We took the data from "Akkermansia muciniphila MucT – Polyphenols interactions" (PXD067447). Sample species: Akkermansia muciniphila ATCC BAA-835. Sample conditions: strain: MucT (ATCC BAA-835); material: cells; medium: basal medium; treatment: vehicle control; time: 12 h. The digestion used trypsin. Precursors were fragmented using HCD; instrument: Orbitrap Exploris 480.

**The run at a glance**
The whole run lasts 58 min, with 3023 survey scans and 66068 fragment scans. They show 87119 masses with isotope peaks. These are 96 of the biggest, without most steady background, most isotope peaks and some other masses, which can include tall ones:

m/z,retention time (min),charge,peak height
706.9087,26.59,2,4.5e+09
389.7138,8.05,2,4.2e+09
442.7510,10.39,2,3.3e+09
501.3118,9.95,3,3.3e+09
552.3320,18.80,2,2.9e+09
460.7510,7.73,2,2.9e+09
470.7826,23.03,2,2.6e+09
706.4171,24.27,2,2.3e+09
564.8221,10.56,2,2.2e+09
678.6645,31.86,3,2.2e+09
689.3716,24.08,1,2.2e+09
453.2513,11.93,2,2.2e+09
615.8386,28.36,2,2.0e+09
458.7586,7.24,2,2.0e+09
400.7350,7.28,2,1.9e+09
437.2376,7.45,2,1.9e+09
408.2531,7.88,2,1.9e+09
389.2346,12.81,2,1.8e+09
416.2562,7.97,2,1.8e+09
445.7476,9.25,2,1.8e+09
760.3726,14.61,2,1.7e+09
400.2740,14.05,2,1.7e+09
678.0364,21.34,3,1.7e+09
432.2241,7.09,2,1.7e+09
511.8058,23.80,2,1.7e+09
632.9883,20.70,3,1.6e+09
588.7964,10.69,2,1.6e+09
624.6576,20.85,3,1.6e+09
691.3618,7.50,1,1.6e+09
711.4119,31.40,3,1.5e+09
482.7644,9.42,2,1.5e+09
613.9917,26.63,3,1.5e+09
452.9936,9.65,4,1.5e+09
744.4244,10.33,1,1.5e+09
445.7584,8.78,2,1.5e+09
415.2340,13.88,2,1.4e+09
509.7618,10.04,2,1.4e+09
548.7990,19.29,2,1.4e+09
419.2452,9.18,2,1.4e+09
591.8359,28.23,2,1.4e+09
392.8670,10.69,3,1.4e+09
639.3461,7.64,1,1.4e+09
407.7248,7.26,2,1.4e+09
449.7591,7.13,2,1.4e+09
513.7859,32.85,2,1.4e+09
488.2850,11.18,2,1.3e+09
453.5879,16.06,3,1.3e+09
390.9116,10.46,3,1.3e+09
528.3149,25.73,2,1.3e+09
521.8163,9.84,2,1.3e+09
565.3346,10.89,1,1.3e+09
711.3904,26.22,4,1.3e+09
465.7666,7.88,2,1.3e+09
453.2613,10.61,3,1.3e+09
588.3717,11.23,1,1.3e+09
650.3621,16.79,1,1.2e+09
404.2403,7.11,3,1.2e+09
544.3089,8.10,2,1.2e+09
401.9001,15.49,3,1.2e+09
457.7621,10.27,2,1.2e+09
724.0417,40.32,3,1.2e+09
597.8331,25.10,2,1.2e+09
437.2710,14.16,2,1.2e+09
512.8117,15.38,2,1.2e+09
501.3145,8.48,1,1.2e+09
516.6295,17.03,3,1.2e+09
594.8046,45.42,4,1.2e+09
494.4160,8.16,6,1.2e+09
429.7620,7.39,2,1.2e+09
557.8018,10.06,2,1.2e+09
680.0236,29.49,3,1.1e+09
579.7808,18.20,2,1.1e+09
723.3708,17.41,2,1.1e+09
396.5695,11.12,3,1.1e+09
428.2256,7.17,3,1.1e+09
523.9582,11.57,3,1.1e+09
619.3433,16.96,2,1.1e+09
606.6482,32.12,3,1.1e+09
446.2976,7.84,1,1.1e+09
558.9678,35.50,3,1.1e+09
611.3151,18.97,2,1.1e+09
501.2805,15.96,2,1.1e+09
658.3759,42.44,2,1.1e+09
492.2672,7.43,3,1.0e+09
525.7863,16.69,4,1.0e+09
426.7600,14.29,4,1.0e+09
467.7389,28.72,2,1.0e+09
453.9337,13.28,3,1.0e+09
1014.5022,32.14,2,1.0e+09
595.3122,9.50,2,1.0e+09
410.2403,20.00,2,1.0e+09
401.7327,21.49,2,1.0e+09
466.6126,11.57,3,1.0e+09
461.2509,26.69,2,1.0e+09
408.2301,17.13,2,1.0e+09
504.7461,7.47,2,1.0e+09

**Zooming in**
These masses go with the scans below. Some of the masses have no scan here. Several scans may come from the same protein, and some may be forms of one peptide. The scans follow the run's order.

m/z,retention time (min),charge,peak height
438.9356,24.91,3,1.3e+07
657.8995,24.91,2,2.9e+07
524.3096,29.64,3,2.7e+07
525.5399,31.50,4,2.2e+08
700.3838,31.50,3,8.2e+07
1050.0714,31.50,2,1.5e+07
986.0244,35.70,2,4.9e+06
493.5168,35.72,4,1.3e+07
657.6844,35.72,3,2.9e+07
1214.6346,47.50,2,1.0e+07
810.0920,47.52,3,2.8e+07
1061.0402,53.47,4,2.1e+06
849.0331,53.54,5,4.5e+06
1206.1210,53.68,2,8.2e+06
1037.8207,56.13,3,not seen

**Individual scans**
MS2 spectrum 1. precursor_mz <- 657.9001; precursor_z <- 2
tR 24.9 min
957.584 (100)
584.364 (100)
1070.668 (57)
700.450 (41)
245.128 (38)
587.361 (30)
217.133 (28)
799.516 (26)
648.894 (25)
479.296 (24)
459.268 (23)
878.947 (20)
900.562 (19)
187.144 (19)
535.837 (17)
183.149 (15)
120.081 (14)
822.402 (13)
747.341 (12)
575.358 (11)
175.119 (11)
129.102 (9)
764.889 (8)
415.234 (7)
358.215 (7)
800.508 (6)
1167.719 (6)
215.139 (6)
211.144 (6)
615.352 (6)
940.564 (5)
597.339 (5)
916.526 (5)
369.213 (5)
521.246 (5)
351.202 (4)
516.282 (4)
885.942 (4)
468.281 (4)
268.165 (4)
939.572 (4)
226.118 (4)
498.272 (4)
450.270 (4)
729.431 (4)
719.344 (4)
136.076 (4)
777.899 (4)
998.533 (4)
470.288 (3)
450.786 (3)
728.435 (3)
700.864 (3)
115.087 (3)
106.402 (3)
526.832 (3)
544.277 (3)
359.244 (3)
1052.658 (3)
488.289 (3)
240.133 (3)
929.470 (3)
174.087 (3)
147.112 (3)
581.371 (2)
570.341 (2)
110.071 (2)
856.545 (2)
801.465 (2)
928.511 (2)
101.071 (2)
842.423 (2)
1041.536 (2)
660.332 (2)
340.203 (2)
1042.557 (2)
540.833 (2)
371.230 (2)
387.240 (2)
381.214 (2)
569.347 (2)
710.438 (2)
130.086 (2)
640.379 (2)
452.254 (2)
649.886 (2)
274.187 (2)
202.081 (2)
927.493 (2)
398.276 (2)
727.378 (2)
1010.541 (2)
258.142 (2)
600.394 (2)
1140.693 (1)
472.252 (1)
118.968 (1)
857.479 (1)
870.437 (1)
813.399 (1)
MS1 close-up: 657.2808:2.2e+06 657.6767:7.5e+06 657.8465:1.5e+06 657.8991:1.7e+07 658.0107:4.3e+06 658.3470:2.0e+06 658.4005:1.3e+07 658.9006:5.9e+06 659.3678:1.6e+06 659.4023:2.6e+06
Shortlist: {"FPIGTVIKGQVR": "high"}
From: 30S ribosomal protein S1 (Amuc_0247, B2UME1)
What each peak is: y1 = 175.119, y2 = 274.187, y4 = 459.268, y5 = 587.361, y6 = 700.450, y7 = 799.516, y8 = 900.562, y8(2+) = 450.786, y9 = 957.584, y9(2+) = 479.296, y10 = 1070.668, y10(2+) = 535.837, y11 = 1167.719, y11(2+) = 584.364, b2 = 245.128, b3 = 358.215, b4 = 415.234, b5 = 516.282, b6 = 615.352, b7 = 728.435, y5-NH3 = 570.341, y9-H2O = 939.572, y9-NH3 = 940.564, y9-H2O(2+) = 470.288, y10-H2O = 1052.658, y10-H2O(2+) = 526.832, y11-H2O(2+) = 575.358, b3-H2O = 340.203, b5-H2O = 498.272, b6-H2O = 597.339, a2 = 217.133, a4 = 387.240, a5 = 488.289, precursor-H2O(2+) = 648.894, int(PI-CO) = 183.149, int(PI) = 211.144, int(GTV-H2O) = 240.133, int(GTV) = 258.142, int(PIG) = 268.165, int(PIGT) = 369.213, int(IGTV) = 371.230, int(VIKG) = 398.276, int(PIGTV) = 468.281, imm. Q = 101.071, imm. F = 120.081

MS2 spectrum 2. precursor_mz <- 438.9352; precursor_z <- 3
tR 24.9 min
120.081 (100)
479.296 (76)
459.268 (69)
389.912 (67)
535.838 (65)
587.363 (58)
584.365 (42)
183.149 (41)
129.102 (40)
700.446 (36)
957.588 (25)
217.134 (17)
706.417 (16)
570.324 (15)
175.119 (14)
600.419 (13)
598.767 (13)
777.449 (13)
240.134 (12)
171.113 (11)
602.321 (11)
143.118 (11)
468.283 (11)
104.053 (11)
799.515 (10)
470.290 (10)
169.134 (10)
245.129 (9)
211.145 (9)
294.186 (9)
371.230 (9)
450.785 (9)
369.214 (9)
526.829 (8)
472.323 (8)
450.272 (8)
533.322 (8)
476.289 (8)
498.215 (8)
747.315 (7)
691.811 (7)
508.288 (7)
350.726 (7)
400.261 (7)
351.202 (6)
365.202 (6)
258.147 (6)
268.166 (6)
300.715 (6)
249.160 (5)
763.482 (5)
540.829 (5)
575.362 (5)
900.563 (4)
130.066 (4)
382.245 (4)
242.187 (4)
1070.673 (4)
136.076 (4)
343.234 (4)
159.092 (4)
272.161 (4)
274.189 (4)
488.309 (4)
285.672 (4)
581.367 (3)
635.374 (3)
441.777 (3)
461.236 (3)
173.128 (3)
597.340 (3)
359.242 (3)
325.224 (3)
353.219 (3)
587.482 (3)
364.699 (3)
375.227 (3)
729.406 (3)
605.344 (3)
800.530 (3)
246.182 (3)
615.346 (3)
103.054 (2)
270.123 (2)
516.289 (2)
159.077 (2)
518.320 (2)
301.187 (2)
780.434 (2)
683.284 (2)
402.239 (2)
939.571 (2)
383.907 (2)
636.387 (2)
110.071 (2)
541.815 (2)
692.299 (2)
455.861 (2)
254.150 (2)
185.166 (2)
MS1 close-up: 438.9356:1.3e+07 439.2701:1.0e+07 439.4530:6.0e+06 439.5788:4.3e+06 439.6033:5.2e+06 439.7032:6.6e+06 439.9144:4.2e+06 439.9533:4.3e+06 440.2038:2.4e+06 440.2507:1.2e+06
The same neutral mass as scan 1, at another charge and at about the same time. Shared peaks include that scan's y7, y8, y8(2+), y9, y9(2+), y10, y10(2+) and y11(2+).
Shortlist: {"FPIGTVIKGQVR": "high"}
From: 30S ribosomal protein S1 (Amuc_0247, B2UME1)
What each peak is: y1 = 175.119, y2 = 274.189, y4 = 459.268, y5 = 587.363, y5(2+) = 294.186, y6 = 700.446, y6(2+) = 350.726, y7 = 799.515, y7(2+) = 400.261, y8 = 900.563, y8(2+) = 450.785, y9 = 957.588, y9(2+) = 479.296, y10 = 1070.673, y10(2+) = 535.838, y11(2+) = 584.365, y11(3+) = 389.912, b2 = 245.129, b6 = 615.346, y5-NH3(2+) = 285.672, y8-H2O(2+) = 441.777, y9-H2O = 939.571, y9-H2O(2+) = 470.290, y10-H2O(2+) = 526.829, y11-H2O(2+) = 575.362, b6-H2O = 597.340, a2 = 217.134, int(IG-CO) = 143.118, int(GT) = 159.077, int(IG) = 171.113, int(PI-CO) = 183.149, int(PI) = 211.145, int(GTV-H2O) = 240.134, int(IK) = 242.187, int(IGT-H2O) = 254.150, int(GTV) = 258.147, int(PIG) = 268.166, int(IGT) = 272.161, int(PIGT) = 369.214, int(IGTV) = 371.230, int(PIGTV) = 468.283, int(PIGTVI) = 581.367, imm. F = 120.081

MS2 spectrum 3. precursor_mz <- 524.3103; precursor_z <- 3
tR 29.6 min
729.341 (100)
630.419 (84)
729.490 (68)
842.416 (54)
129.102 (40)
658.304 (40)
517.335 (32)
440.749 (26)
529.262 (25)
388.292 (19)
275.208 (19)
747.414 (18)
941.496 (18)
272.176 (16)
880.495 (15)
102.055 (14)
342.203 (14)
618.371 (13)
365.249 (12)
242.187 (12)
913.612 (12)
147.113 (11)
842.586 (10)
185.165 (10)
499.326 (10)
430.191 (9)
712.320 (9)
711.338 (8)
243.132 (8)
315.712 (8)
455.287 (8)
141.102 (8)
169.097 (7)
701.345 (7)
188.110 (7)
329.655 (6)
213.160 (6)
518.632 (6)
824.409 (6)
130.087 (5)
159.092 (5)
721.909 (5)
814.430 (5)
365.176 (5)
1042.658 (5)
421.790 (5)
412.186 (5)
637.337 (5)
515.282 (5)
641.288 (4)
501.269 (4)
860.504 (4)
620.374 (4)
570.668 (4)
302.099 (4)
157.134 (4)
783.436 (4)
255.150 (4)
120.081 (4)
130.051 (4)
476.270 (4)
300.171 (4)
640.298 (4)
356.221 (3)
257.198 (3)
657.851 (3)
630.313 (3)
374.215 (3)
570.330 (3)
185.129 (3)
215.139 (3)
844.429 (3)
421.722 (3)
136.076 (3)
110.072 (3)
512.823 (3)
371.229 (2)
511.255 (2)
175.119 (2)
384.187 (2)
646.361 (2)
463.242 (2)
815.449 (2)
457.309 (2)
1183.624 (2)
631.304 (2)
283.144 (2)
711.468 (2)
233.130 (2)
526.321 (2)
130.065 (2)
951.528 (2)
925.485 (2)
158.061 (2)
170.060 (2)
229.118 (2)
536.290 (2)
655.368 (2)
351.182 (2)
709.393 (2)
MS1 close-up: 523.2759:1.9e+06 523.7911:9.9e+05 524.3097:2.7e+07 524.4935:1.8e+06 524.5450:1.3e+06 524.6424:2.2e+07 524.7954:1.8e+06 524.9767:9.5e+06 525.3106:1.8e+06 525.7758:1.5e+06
Shortlist: {"KGDEVEAIVLEIKK": "high"}
From: 30S ribosomal protein S1 (Amuc_0247, B2UME1)
What each peak is: y1 = 147.113, y2 = 275.208, y3 = 388.292, y4 = 517.335, y5 = 630.419, y5(2+) = 315.712, y6 = 729.490, y6(2+) = 365.249, y7(2+) = 421.790, y8 = 913.612, y8(2+) = 457.309, y9 = 1042.658, y13(2+) = 721.909, b4 = 430.191, b5 = 529.262, b6 = 658.304, b6(2+) = 329.655, b7 = 729.341, b7(2+) = 365.176, b8 = 842.416, b8(2+) = 421.722, b9 = 941.496, b11 = 1183.624, y1-H2O = 129.102, y1-NH3 = 130.087, y2-H2O = 257.198, y4-H2O = 499.326, y6-H2O = 711.468, y9-H2O(2+) = 512.823, b2-NH3 = 169.097, b3-H2O = 283.144, b4-H2O = 412.186, b5-H2O = 511.255, b6-H2O = 640.298, b6-NH3 = 641.288, b7-H2O = 711.338, b7-NH3 = 712.320, b8-H2O = 824.409, a5 = 501.269, a6 = 630.313, a7 = 701.345, a8 = 814.430, precursor-NH3(3+) = 518.632, int(AI-CO) = 157.134, int(AI) = 185.129, int(IV-CO) = 185.165, int(IV) = 213.160, int(EV) = 229.118, int(IK) = 242.187, int(GDE) = 302.099, int(VLE) = 342.203, int(LEI) = 356.221, int(EIK) = 371.229, int(IVLE) = 455.287, imm. E = 102.055

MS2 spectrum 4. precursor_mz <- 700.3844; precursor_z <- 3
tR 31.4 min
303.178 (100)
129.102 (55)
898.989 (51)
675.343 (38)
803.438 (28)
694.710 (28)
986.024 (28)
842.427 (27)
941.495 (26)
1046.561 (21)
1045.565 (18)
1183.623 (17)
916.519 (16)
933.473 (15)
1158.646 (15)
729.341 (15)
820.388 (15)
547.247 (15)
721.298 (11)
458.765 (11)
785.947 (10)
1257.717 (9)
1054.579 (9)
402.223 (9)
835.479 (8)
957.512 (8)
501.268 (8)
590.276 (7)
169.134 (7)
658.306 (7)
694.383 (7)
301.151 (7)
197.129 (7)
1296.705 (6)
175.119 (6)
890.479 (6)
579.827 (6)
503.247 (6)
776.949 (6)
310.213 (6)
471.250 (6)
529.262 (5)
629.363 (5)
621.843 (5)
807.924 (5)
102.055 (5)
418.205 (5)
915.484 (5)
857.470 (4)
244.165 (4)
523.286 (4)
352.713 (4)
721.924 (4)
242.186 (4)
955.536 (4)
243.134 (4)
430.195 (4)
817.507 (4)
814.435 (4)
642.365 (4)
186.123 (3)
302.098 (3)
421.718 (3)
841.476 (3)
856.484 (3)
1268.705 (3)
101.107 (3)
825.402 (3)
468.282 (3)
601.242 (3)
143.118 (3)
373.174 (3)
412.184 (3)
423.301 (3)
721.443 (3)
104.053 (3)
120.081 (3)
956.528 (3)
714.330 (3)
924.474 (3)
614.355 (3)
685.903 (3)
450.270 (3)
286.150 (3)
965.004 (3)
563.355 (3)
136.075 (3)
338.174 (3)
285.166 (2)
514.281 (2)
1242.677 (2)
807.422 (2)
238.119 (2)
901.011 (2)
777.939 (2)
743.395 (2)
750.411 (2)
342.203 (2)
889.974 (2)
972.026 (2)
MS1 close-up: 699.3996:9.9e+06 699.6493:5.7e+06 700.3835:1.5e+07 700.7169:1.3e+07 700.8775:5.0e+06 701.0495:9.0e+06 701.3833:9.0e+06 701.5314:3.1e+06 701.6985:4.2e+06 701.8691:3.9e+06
Against scan 3, this peptide measures about 528.22 Da heavier. Recurring here: scan 3's b4, b5, b6, b7, b8, b8(2+), b9 and b11. Shifted by that mass: scan 3's y1 to 675.343 (y5 here), y2 to 803.438 (y6 here), y3 to 916.519 (y7 here), y4 to 1045.565 (y8 here), y5 to 1158.646 (y9 here).
Shortlist: {"KGDEVEAIVLEIKKEDQR": "high"}
From: 30S ribosomal protein S1 (Amuc_0247, B2UME1)
What each peak is: y1 = 175.119, y2 = 303.178, y3 = 418.205, y4 = 547.247, y5 = 675.343, y5(2+) = 338.174, y6 = 803.438, y6(2+) = 402.223, y7 = 916.519, y7(2+) = 458.765, y8 = 1045.565, y8(2+) = 523.286, y9 = 1158.646, y9(2+) = 579.827, y10 = 1257.717, y10(2+) = 629.363, y11(2+) = 685.903, y13(2+) = 785.947, y14(2+) = 835.479, y16(2+) = 957.512, y17(2+) = 986.024, b2 = 186.123, b3 = 301.151, b4 = 430.195, b5 = 529.262, b6 = 658.306, b7 = 729.341, b8 = 842.427, b8(2+) = 421.718, b9 = 941.495, b9(2+) = 471.250, b10 = 1054.579, b11 = 1183.623, b12 = 1296.705, b14(2+) = 776.949, b15(2+) = 841.476, b16(2+) = 898.989, y2-H2O = 285.166, y2-NH3 = 286.150, y8-H2O(2+) = 514.281, b4-H2O = 412.184, b8-NH3 = 825.402, b9-NH3 = 924.474, b16-H2O(2+) = 889.974, b16-NH3(2+) = 890.479, a1 = 101.107, a5 = 501.268, a8 = 814.435, a12 = 1268.705, precursor-H2O(3+) = 694.383, precursor-NH3(3+) = 694.710, int(IK) = 242.186, int(LE) = 243.134, int(GDE) = 302.098, int(VLE) = 342.203, int(KED) = 373.174, imm. E = 102.055, y8 iso1 = 1046.561

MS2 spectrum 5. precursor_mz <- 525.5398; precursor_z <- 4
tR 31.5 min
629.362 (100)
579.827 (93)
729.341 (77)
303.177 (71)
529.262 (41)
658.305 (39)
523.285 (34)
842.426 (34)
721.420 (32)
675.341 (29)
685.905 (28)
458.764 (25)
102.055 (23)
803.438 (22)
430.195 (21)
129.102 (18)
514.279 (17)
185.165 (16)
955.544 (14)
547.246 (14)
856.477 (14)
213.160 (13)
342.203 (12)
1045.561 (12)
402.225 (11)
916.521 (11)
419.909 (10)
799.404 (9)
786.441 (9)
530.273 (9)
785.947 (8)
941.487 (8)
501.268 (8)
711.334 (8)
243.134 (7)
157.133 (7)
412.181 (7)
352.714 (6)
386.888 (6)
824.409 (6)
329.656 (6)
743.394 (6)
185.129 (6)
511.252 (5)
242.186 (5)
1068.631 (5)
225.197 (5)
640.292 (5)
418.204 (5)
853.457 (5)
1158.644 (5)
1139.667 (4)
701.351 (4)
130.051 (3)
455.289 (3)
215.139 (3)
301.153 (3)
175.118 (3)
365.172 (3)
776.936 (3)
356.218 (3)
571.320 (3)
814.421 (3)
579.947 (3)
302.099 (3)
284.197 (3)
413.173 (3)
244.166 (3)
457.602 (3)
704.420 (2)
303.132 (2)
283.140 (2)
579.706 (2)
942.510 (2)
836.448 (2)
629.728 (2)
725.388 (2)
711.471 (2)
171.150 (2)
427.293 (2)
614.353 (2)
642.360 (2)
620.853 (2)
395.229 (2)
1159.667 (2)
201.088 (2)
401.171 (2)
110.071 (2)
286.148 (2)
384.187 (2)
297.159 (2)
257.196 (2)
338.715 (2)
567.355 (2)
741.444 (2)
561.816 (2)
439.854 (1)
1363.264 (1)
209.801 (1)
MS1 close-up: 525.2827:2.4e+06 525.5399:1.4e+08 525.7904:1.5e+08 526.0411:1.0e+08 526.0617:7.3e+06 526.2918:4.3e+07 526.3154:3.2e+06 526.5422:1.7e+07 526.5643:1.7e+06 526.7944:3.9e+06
The same neutral mass as scan 4, in a different charge state and at about the same time. The peaks in common include scan 4's y7(2+), y8, y8(2+), y9, y9(2+), y10(2+), y11(2+) and y13(2+).
Shortlist: {"KGDEVEAIVLEIKKEDQR": "high"}
From: 30S ribosomal protein S1 (Amuc_0247, B2UME1)
What each peak is: y1 = 175.118, y2 = 303.177, y3 = 418.204, y4 = 547.246, y5 = 675.341, y6 = 803.438, y6(2+) = 402.225, y7 = 916.521, y7(2+) = 458.764, y8 = 1045.561, y8(2+) = 523.285, y9 = 1158.644, y9(2+) = 579.827, y9(3+) = 386.888, y10(2+) = 629.362, y10(3+) = 419.909, y11(2+) = 685.905, y11(3+) = 457.602, y12(2+) = 721.420, y13(2+) = 785.947, b3 = 301.153, b4 = 430.195, b5 = 529.262, b6 = 658.305, b6(2+) = 329.656, b7 = 729.341, b7(2+) = 365.172, b8 = 842.426, b9 = 941.487, y2-NH3 = 286.148, y8-H2O(2+) = 514.279, y9-NH3(2+) = 571.320, y10-NH3(2+) = 620.853, b3-H2O = 283.140, b4-H2O = 412.181, b4-NH3 = 413.173, b5-H2O = 511.252, b6-H2O = 640.292, b7-H2O = 711.334, b8-H2O = 824.409, a5 = 501.268, a7 = 701.351, int(AI-CO) = 157.133, int(AI) = 185.129, int(IV-CO) = 185.165, int(EA) = 201.088, int(IV) = 213.160, int(LE-CO) = 215.139, int(IK) = 242.186, int(LE) = 243.134, int(KK) = 257.196, int(AIV) = 284.197, int(GDE) = 302.099, int(VLE) = 342.203, int(LEI) = 356.218, int(IVLE) = 455.289, imm. E = 102.055

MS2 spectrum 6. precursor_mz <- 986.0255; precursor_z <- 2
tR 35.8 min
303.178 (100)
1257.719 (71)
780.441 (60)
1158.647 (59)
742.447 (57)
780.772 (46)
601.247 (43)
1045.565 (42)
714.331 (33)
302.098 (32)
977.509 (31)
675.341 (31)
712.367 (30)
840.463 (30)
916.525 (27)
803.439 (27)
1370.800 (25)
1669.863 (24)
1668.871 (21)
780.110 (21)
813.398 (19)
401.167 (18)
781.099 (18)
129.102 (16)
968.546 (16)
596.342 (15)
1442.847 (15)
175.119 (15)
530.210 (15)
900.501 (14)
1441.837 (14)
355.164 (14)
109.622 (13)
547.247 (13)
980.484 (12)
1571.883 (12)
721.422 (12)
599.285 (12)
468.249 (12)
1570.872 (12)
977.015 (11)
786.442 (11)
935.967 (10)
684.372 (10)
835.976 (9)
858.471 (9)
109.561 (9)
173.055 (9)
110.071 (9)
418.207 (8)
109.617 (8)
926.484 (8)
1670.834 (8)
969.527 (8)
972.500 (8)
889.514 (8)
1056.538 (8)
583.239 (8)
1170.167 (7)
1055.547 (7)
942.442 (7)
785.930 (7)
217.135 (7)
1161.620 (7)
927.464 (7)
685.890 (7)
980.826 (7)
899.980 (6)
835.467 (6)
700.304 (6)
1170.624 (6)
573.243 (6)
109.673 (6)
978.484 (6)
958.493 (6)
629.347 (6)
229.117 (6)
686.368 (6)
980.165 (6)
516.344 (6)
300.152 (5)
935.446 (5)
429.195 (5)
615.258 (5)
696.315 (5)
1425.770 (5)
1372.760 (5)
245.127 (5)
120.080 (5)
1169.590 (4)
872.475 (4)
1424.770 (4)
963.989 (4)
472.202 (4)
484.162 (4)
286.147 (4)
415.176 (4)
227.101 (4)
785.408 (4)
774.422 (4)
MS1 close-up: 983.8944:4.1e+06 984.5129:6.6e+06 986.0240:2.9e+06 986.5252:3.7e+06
Relative to scan 5, the neutral mass is about 128.09 Da lighter. The peaks in common include scan 5's y3, y4, y5, y6, y7, y8, y9 and y12(2+). Moved by the same mass: scan 5's b3 to 173.055 (b2 here), b4 to 302.098 (b3 here), b5 to 401.167 (b4 here), b6 to 530.210 (b5 here), b7 to 601.247 (b6 here).
Shortlist: {"GDEVEAIVLEIKKEDQR": "high"}
From: 30S ribosomal protein S1 (Amuc_0247, B2UME1)
What each peak is: y1 = 175.119, y2 = 303.178, y3 = 418.207, y4 = 547.247, y5 = 675.341, y6 = 803.439, y7 = 916.525, y8 = 1045.565, y9 = 1158.647, y10 = 1257.719, y11 = 1370.800, y12 = 1441.837, y12(2+) = 721.422, y13 = 1570.872, b2 = 173.055, b3 = 302.098, b4 = 401.167, b5 = 530.210, b6 = 601.247, b7 = 714.331, b8 = 813.398, b9 = 926.484, b15 = 1668.871, b6-H2O = 583.239, b7-H2O = 696.315, a8 = 785.408, precursor-H2O(2+) = 977.015, precursor-NH3(2+) = 977.509, int(EV) = 229.117, y12 iso1 = 1442.847, y13 iso1 = 1571.883, b15 iso1 = 1669.863

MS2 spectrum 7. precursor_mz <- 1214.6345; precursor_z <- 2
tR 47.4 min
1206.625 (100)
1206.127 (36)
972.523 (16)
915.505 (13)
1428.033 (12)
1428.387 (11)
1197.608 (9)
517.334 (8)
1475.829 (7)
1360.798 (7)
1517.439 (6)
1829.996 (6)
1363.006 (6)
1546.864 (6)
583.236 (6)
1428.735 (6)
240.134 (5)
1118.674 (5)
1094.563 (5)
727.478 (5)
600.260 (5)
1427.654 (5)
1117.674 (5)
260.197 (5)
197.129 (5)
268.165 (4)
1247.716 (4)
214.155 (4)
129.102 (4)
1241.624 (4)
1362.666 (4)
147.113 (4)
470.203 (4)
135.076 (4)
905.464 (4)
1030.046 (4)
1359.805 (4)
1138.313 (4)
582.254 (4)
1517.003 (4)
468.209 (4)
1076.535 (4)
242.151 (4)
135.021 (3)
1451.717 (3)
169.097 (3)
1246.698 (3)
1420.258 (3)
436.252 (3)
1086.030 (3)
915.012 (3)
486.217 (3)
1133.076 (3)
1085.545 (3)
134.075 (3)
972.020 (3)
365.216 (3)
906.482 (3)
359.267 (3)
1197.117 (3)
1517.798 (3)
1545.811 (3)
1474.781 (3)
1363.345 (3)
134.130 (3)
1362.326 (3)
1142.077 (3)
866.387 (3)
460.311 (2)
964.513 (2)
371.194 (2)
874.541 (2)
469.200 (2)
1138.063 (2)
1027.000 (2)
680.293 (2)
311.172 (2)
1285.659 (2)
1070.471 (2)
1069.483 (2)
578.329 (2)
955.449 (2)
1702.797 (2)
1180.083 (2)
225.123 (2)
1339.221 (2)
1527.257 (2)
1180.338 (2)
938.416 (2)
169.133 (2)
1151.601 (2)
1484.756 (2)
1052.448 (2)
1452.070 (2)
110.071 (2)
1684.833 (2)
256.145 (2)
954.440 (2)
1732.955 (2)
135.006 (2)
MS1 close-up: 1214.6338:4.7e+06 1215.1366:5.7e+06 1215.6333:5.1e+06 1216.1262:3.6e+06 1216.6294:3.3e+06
Shortlist: {"QLEDNPWADIESRFPIGTVIK": "high"}
From: 30S ribosomal protein S1 (Amuc_0247, B2UME1)
What each peak is: y1 = 147.113, y2 = 260.197, y3 = 359.267, y4 = 460.311, y5 = 517.334, y7 = 727.478, y8 = 874.541, y10 = 1117.674, y11 = 1246.698, y12 = 1359.805, y16(2+) = 915.012, y17(2+) = 972.020, b2 = 242.151, b3 = 371.194, b4 = 486.217, b5 = 600.260, b8 = 954.440, y1-H2O = 129.102, y16-NH3(2+) = 906.482, y19-NH3(2+) = 1085.545, y20-NH3(2+) = 1142.077, b2-NH3 = 225.123, b4-H2O = 468.209, b4-NH3 = 469.200, b5-H2O = 582.254, b5-NH3 = 583.236, b6-NH3 = 680.293, b9-NH3 = 1052.448, b18-NH3(2+) = 1027.000, b19-NH3(2+) = 1076.535, b20-NH3(2+) = 1133.076, a2 = 214.155, precursor-NH3(2+) = 1206.127, int(PIG) = 268.165, int(PWAD) = 470.203, b8 iso1 = 955.449, y10 iso1 = 1118.674, precursor-NH3(2+) iso1 = 1206.625

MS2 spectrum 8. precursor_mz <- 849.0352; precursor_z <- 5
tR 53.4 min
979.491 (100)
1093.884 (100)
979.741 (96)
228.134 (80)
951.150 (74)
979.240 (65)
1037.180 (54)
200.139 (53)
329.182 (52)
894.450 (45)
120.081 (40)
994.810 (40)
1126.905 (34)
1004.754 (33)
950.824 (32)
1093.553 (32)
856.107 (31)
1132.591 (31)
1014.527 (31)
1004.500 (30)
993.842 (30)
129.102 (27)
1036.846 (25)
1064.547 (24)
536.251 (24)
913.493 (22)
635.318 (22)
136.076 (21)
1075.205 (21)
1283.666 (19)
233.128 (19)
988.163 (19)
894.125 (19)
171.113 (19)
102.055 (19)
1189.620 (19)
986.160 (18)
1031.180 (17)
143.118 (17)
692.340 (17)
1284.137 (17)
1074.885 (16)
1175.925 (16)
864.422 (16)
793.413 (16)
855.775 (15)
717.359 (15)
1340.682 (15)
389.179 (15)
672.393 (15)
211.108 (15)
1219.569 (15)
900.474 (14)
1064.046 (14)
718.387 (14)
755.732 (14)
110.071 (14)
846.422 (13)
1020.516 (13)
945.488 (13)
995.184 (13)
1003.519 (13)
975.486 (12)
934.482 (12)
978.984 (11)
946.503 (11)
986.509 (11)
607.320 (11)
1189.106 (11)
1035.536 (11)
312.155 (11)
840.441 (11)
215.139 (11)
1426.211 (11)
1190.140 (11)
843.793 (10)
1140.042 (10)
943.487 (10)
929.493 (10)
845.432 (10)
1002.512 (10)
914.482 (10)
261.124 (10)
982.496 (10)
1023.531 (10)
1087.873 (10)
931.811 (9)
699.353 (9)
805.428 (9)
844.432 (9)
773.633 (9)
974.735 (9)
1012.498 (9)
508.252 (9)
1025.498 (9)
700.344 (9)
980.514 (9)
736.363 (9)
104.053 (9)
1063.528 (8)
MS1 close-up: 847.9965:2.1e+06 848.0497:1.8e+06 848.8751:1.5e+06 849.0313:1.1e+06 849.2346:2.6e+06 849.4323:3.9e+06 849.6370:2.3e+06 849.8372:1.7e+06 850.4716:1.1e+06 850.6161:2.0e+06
Shortlist: {"NLTPYGAFVGLEEGIDGMIHVSDMSWTRKINHPSEVLK": "fairly high"}
From: 30S ribosomal protein S1 (Amuc_0247, B2UME1)
What each peak is: y6 = 672.393, y15(2+) = 913.493, y17(2+) = 1014.527, y18(2+) = 1064.046, y19(2+) = 1132.591, y20(2+) = 1189.106, y22(3+) = 855.775, y23(2+) = 1340.682, y23(3+) = 894.125, y24(3+) = 931.811, y25(3+) = 950.824, y26(3+) = 993.842, y27(3+) = 1036.846, y29(3+) = 1093.553, b2 = 228.134, b3 = 329.182, b7 = 717.359, b8 = 864.422, b10 = 1020.516, y1-H2O = 129.102, b2-NH3 = 211.108, b3-NH3 = 312.155, b7-H2O = 699.353, b7-NH3 = 700.344, b8-H2O = 846.422, b9-H2O = 945.488, b10-H2O = 1002.512, a2 = 200.139, precursor-H2O(5+) = 845.432, int(PYGAF) = 536.251, int(PYGAFV) = 635.318, imm. E = 102.055, imm. M = 104.053, imm. H = 110.071, imm. F = 120.081, imm. Y = 136.076, y22(3+) iso1 = 856.107, y25(3+) iso1 = 951.150, y27(3+) iso1 = 1037.180, y18(2+) iso1 = 1064.547, y29(3+) iso1 = 1093.884

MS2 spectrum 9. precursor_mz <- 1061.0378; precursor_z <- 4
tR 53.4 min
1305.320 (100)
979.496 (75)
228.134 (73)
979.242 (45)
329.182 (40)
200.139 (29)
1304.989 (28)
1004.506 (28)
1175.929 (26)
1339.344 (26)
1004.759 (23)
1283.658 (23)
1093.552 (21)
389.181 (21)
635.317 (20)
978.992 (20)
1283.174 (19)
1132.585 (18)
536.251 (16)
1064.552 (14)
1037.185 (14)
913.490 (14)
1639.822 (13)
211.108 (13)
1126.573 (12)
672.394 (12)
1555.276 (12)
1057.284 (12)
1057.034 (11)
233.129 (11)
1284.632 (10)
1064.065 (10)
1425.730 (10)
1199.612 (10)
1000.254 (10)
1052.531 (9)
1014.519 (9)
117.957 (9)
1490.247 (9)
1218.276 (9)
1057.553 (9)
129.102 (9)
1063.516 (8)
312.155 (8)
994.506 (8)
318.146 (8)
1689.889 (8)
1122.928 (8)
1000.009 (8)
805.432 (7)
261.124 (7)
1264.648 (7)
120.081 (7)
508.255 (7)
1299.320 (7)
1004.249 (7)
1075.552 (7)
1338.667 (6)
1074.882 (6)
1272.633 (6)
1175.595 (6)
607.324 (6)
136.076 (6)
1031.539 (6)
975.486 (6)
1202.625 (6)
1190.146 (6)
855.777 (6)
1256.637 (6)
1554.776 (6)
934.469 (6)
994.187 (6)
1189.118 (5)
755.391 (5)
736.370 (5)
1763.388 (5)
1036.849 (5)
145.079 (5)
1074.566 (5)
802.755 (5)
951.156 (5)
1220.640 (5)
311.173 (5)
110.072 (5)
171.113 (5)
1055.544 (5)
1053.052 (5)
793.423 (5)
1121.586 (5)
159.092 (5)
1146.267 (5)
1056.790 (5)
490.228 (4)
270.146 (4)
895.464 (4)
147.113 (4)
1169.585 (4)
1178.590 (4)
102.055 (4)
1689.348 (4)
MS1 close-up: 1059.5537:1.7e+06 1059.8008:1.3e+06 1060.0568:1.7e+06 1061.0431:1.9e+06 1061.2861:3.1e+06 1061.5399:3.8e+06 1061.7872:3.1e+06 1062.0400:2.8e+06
Same neutral mass as scan 8, at another charge and at about the same time. The peaks in common include scan 8's y15(2+), y17(2+), y18(2+), y19(2+), y20(2+), y22(3+), y27(3+) and y29(3+).
Shortlist: {"NLTPYGAFVGLEEGIDGMIHVSDMSWTRKINHPSEVLK": "fairly high"}
From: 30S ribosomal protein S1 (Amuc_0247, B2UME1)
What each peak is: y1 = 147.113, y6 = 672.394, y15(2+) = 913.490, y17(2+) = 1014.519, y18(2+) = 1064.065, y19(2+) = 1132.585, y19(3+) = 755.391, y20(2+) = 1189.118, y22(2+) = 1283.174, y22(3+) = 855.777, y25(2+) = 1425.730, y26(2+) = 1490.247, y27(2+) = 1554.776, y27(3+) = 1036.849, y29(2+) = 1639.822, y29(3+) = 1093.552, y30(2+) = 1689.348, y30(3+) = 1126.573, y31(3+) = 1175.595, y33(3+) = 1218.276, y34(3+) = 1272.633, y35(3+) = 1304.989, y35(4+) = 978.992, y36(3+) = 1338.667, y36(4+) = 1004.249, b2 = 228.134, b3 = 329.182, y1-H2O = 129.102, y18-NH3(2+) = 1055.544, b2-NH3 = 211.108, b3-H2O = 311.173, b3-NH3 = 312.155, a2 = 200.139, precursor-NH3(4+) = 1056.790, int(PYG) = 318.146, int(PYGA) = 389.181, int(PYGAF) = 536.251, int(PYGAFV) = 635.317, imm. E = 102.055, imm. H = 110.072, imm. F = 120.081, imm. Y = 136.076, imm. W = 159.092, y35(4+) iso1 = 979.242, y35(4+) iso2 = 979.496, y36(4+) iso1 = 1004.506, y36(4+) iso2 = 1004.759, y27(3+) iso1 = 1037.185, precursor-NH3(4+) iso1 = 1057.034, precursor-NH3(4+) iso2 = 1057.284, y35(3+) iso1 = 1305.320, y27(2+) iso1 = 1555.276

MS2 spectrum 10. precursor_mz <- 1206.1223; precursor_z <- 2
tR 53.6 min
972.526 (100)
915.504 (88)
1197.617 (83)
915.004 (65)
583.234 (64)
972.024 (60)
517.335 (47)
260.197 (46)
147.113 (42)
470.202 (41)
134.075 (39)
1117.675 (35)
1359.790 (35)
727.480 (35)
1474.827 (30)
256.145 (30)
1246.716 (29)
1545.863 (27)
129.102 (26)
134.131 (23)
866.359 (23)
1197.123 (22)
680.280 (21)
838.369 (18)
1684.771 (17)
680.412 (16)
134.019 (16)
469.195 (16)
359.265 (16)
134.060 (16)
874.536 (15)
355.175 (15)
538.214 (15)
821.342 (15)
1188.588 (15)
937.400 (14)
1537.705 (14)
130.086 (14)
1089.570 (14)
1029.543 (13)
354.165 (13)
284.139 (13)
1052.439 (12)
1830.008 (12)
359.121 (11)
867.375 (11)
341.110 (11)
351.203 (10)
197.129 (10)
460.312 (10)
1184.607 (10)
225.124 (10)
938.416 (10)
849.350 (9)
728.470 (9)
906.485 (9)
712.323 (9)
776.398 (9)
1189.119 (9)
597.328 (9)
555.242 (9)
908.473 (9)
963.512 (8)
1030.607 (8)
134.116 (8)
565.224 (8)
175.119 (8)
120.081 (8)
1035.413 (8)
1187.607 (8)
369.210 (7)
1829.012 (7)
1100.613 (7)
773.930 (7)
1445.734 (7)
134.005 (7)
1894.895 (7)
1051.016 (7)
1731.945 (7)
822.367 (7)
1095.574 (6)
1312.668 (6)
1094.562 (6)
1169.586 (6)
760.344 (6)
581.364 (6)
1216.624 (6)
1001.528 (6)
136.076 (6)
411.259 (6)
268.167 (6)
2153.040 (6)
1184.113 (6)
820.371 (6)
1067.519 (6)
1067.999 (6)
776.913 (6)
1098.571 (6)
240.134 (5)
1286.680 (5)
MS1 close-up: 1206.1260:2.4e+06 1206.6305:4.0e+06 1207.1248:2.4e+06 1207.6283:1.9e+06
Against scan 7, the neutral mass is about 17.02 Da lighter. Shared peaks include that scan's y5, y7, y8, y10, y11, y12, y16(2+) and y17(2+). Moved by the same mass: that scan's b2 to 225.124, b3 to 354.165, b4 to 469.195, b5 to 583.234, b8 to 937.400.
Shortlist: {"[-17.0265]-QLEDNPWADIESRFPIGTVIK": "high"}
From: 30S ribosomal protein S1 (Amuc_0247, B2UME1)
What each peak is: y1 = 147.113, y2 = 260.197, y3 = 359.265, y4 = 460.312, y5 = 517.335, y7 = 727.480, y8 = 874.536, y10 = 1117.675, y11 = 1246.716, y12 = 1359.790, y12(2+) = 680.412, y13 = 1474.827, y14 = 1545.863, y15 = 1731.945, y16 = 1829.012, y16(2+) = 915.004, y17(2+) = 972.024, y18(2+) = 1029.543, b2 = 225.124, b3 = 354.165, b4 = 469.195, b5 = 583.234, b6 = 680.280, b7 = 866.359, b8 = 937.400, b9 = 1052.439, b13 = 1537.705, b14 = 1684.771, b16 = 1894.895, y1-H2O = 129.102, y1-NH3 = 130.086, y16-NH3(2+) = 906.485, y17-NH3(2+) = 963.512, b5-H2O = 565.224, b7-NH3 = 849.350, b9-NH3 = 1035.413, b13-H2O(2+) = 760.344, b19-H2O(2+) = 1067.519, b19-NH3(2+) = 1067.999, a2 = 197.129, a5 = 555.242, a7 = 838.369, precursor-H2O(2+) = 1197.123, precursor-NH3(2+) = 1197.617, int(PW-CO) = 256.145, int(PIG) = 268.167, int(PW) = 284.139, int(EDN-H2O) = 341.110, int(PWA) = 355.175, int(EDN) = 359.121, int(PIGT) = 369.210, int(PWAD) = 470.202, int(PIGTVI) = 581.364, imm. F = 120.081, y16(2+) iso1 = 915.504, y17(2+) iso1 = 972.526, y16 iso1 = 1830.008

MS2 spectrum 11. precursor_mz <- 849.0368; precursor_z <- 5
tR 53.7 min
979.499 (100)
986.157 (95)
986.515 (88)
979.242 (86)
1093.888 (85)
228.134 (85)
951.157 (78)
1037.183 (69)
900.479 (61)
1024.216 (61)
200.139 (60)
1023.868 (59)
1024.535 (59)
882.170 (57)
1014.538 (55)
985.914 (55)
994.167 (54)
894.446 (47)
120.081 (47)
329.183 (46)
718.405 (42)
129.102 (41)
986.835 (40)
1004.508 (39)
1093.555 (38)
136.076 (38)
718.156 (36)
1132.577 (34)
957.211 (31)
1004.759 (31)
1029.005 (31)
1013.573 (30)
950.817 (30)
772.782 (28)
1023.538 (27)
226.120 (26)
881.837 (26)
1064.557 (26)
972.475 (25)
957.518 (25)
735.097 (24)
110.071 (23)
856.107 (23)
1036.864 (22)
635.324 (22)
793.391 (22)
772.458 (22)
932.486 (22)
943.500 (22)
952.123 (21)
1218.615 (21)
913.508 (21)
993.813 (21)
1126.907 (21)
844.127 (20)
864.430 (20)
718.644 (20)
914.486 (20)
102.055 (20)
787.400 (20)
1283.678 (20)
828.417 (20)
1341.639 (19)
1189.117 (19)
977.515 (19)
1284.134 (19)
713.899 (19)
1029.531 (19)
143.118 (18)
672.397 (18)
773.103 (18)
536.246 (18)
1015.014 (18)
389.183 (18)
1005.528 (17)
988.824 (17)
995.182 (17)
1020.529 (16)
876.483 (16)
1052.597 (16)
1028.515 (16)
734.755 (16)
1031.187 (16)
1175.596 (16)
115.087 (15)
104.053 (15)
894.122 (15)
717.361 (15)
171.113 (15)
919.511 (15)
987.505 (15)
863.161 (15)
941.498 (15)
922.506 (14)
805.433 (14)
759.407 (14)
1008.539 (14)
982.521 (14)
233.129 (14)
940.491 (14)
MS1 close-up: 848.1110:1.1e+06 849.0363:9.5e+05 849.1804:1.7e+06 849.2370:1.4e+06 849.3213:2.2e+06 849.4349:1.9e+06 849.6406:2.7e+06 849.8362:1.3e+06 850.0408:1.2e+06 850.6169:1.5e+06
Same precursor as scan 8 and at about the same time. Shared peaks include scan 8's y15(2+), y17(2+), y19(2+), y20(2+), y23(3+), y25(3+), y27(3+) and y29(3+).
Shortlist: {"NLTPYGAFVGLEEGIDGMIHVSDMSWTRKINHPSEVLK": "fairly high"}
From: 30S ribosomal protein S1 (Amuc_0247, B2UME1)
What each peak is: y6 = 672.397, y15(2+) = 913.508, y17(2+) = 1014.538, y19(2+) = 1132.577, y20(2+) = 1189.117, y23(3+) = 894.122, y25(3+) = 950.817, y26(3+) = 993.813, y27(3+) = 1036.864, y29(3+) = 1093.555, y31(3+) = 1175.596, b2 = 228.134, b3 = 329.183, b7 = 717.361, b8 = 864.430, b10 = 1020.529, y1-H2O = 129.102, y17-H2O(2+) = 1005.528, a2 = 200.139, int(PYGA) = 389.183, int(PYGAFV) = 635.324, imm. E = 102.055, imm. M = 104.053, imm. H = 110.071, imm. F = 120.081, imm. Y = 136.076, y25(3+) iso1 = 951.157, y29(3+) iso1 = 1093.888

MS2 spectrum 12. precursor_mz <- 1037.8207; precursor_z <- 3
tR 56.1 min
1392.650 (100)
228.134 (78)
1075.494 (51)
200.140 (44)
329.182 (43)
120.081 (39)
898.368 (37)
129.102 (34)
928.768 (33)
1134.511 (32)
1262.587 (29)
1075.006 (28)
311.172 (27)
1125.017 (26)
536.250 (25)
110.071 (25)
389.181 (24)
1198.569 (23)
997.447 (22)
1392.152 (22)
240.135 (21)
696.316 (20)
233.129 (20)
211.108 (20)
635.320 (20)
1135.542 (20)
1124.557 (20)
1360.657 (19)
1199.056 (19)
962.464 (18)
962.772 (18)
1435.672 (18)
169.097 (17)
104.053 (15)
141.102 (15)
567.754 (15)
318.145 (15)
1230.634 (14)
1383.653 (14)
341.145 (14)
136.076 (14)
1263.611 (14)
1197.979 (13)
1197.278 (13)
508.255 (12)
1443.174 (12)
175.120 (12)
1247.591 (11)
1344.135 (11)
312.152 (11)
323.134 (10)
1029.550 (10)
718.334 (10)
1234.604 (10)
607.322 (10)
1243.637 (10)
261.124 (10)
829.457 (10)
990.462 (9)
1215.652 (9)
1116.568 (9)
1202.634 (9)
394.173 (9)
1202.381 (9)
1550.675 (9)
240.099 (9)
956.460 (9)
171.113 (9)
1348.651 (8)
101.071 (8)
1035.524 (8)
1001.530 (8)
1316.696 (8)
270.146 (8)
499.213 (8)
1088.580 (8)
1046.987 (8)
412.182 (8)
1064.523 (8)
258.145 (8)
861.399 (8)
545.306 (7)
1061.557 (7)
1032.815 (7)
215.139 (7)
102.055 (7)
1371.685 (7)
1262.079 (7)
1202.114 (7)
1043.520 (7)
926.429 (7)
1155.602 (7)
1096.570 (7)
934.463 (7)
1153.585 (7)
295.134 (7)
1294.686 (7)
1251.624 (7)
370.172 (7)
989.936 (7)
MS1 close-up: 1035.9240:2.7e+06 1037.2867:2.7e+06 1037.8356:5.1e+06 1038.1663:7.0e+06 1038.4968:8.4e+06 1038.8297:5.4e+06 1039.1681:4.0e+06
Against scan 9, this peptide measures about 1129.68 Da lighter. Shared peaks include that scan's b2 and b3. Moved by the same mass, divided by the ion's charge: scan 9's y19(2+) to 567.754 (y9(2+) here), y22(2+) to 718.334 (y12(2+) here), y27(2+) to 989.936 (y17(2+) here), y29(2+) to 1075.006 (y19(2+) here).
Shortlist: {"NLTPYGAFVGLEEGIDGMIHVSDM[+15.9949]SWTR": "fairly high"}
From: 30S ribosomal protein S1 (Amuc_0247, B2UME1)
What each peak is: y1 = 175.120, y5 = 696.316, y7 = 898.368, y8 = 997.447, y9 = 1134.511, y9(2+) = 567.754, y10 = 1247.591, y12 = 1435.672, y12(2+) = 718.334, y13 = 1550.675, y17(2+) = 989.936, y19(2+) = 1075.006, y23(2+) = 1262.079, y25(2+) = 1392.152, b2 = 228.134, b3 = 329.182, y25-NH3(2+) = 1383.653, b2-NH3 = 211.108, b3-H2O = 311.172, b3-NH3 = 312.152, b11-NH3 = 1116.568, a2 = 200.140, int(PYG) = 318.145, int(PYGA) = 389.181, int(PYGAF) = 536.250, int(PYGAFV) = 635.320, imm. E = 102.055, imm. M = 104.053, imm. H = 110.071, imm. F = 120.081, imm. Y = 136.076

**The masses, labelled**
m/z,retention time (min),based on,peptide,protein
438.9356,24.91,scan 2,FPIGTVIKGQVR,30S ribosomal protein S1 (B2UME1)
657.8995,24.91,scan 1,FPIGTVIKGQVR,30S ribosomal protein S1 (B2UME1)
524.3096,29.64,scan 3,KGDEVEAIVLEIKK,30S ribosomal protein S1 (B2UME1)
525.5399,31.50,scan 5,KGDEVEAIVLEIKKEDQR,30S ribosomal protein S1 (B2UME1)
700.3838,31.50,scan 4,KGDEVEAIVLEIKKEDQR,30S ribosomal protein S1 (B2UME1)
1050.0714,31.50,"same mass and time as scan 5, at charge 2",KGDEVEAIVLEIKKEDQR,30S ribosomal protein S1 (B2UME1)
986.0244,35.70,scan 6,GDEVEAIVLEIKKEDQR,30S ribosomal protein S1 (B2UME1)
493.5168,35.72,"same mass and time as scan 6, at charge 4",GDEVEAIVLEIKKEDQR,30S ribosomal protein S1 (B2UME1)
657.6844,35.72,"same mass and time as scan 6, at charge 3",GDEVEAIVLEIKKEDQR,30S ribosomal protein S1 (B2UME1)
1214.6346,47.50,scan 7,QLEDNPWADIESRFPIGTVIK,30S ribosomal protein S1 (B2UME1)
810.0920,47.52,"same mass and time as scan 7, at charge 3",QLEDNPWADIESRFPIGTVIK,30S ribosomal protein S1 (B2UME1)
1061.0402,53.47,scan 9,NLTPYGAFVGLEEGIDGMIHVSDMSWTRKINHPSEVLK,30S ribosomal protein S1 (B2UME1)
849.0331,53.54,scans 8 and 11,NLTPYGAFVGLEEGIDGMIHVSDMSWTRKINHPSEVLK,30S ribosomal protein S1 (B2UME1)
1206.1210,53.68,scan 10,[-17.0265]-QLEDNPWADIESRFPIGTVIK,30S ribosomal protein S1 (B2UME1)
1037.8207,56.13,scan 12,NLTPYGAFVGLEEGIDGMIHVSDM[+15.9949]SWTR,30S ribosomal protein S1 (B2UME1)

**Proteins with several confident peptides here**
- Scans 1, 2, 3, 4, 5, 6, 7, 8, 9, 10, 11 and 12: 7 peptides of 30S ribosomal protein S1 (Amuc_0247, B2UME1). These scans cover residues 342-422 of its 562 residues.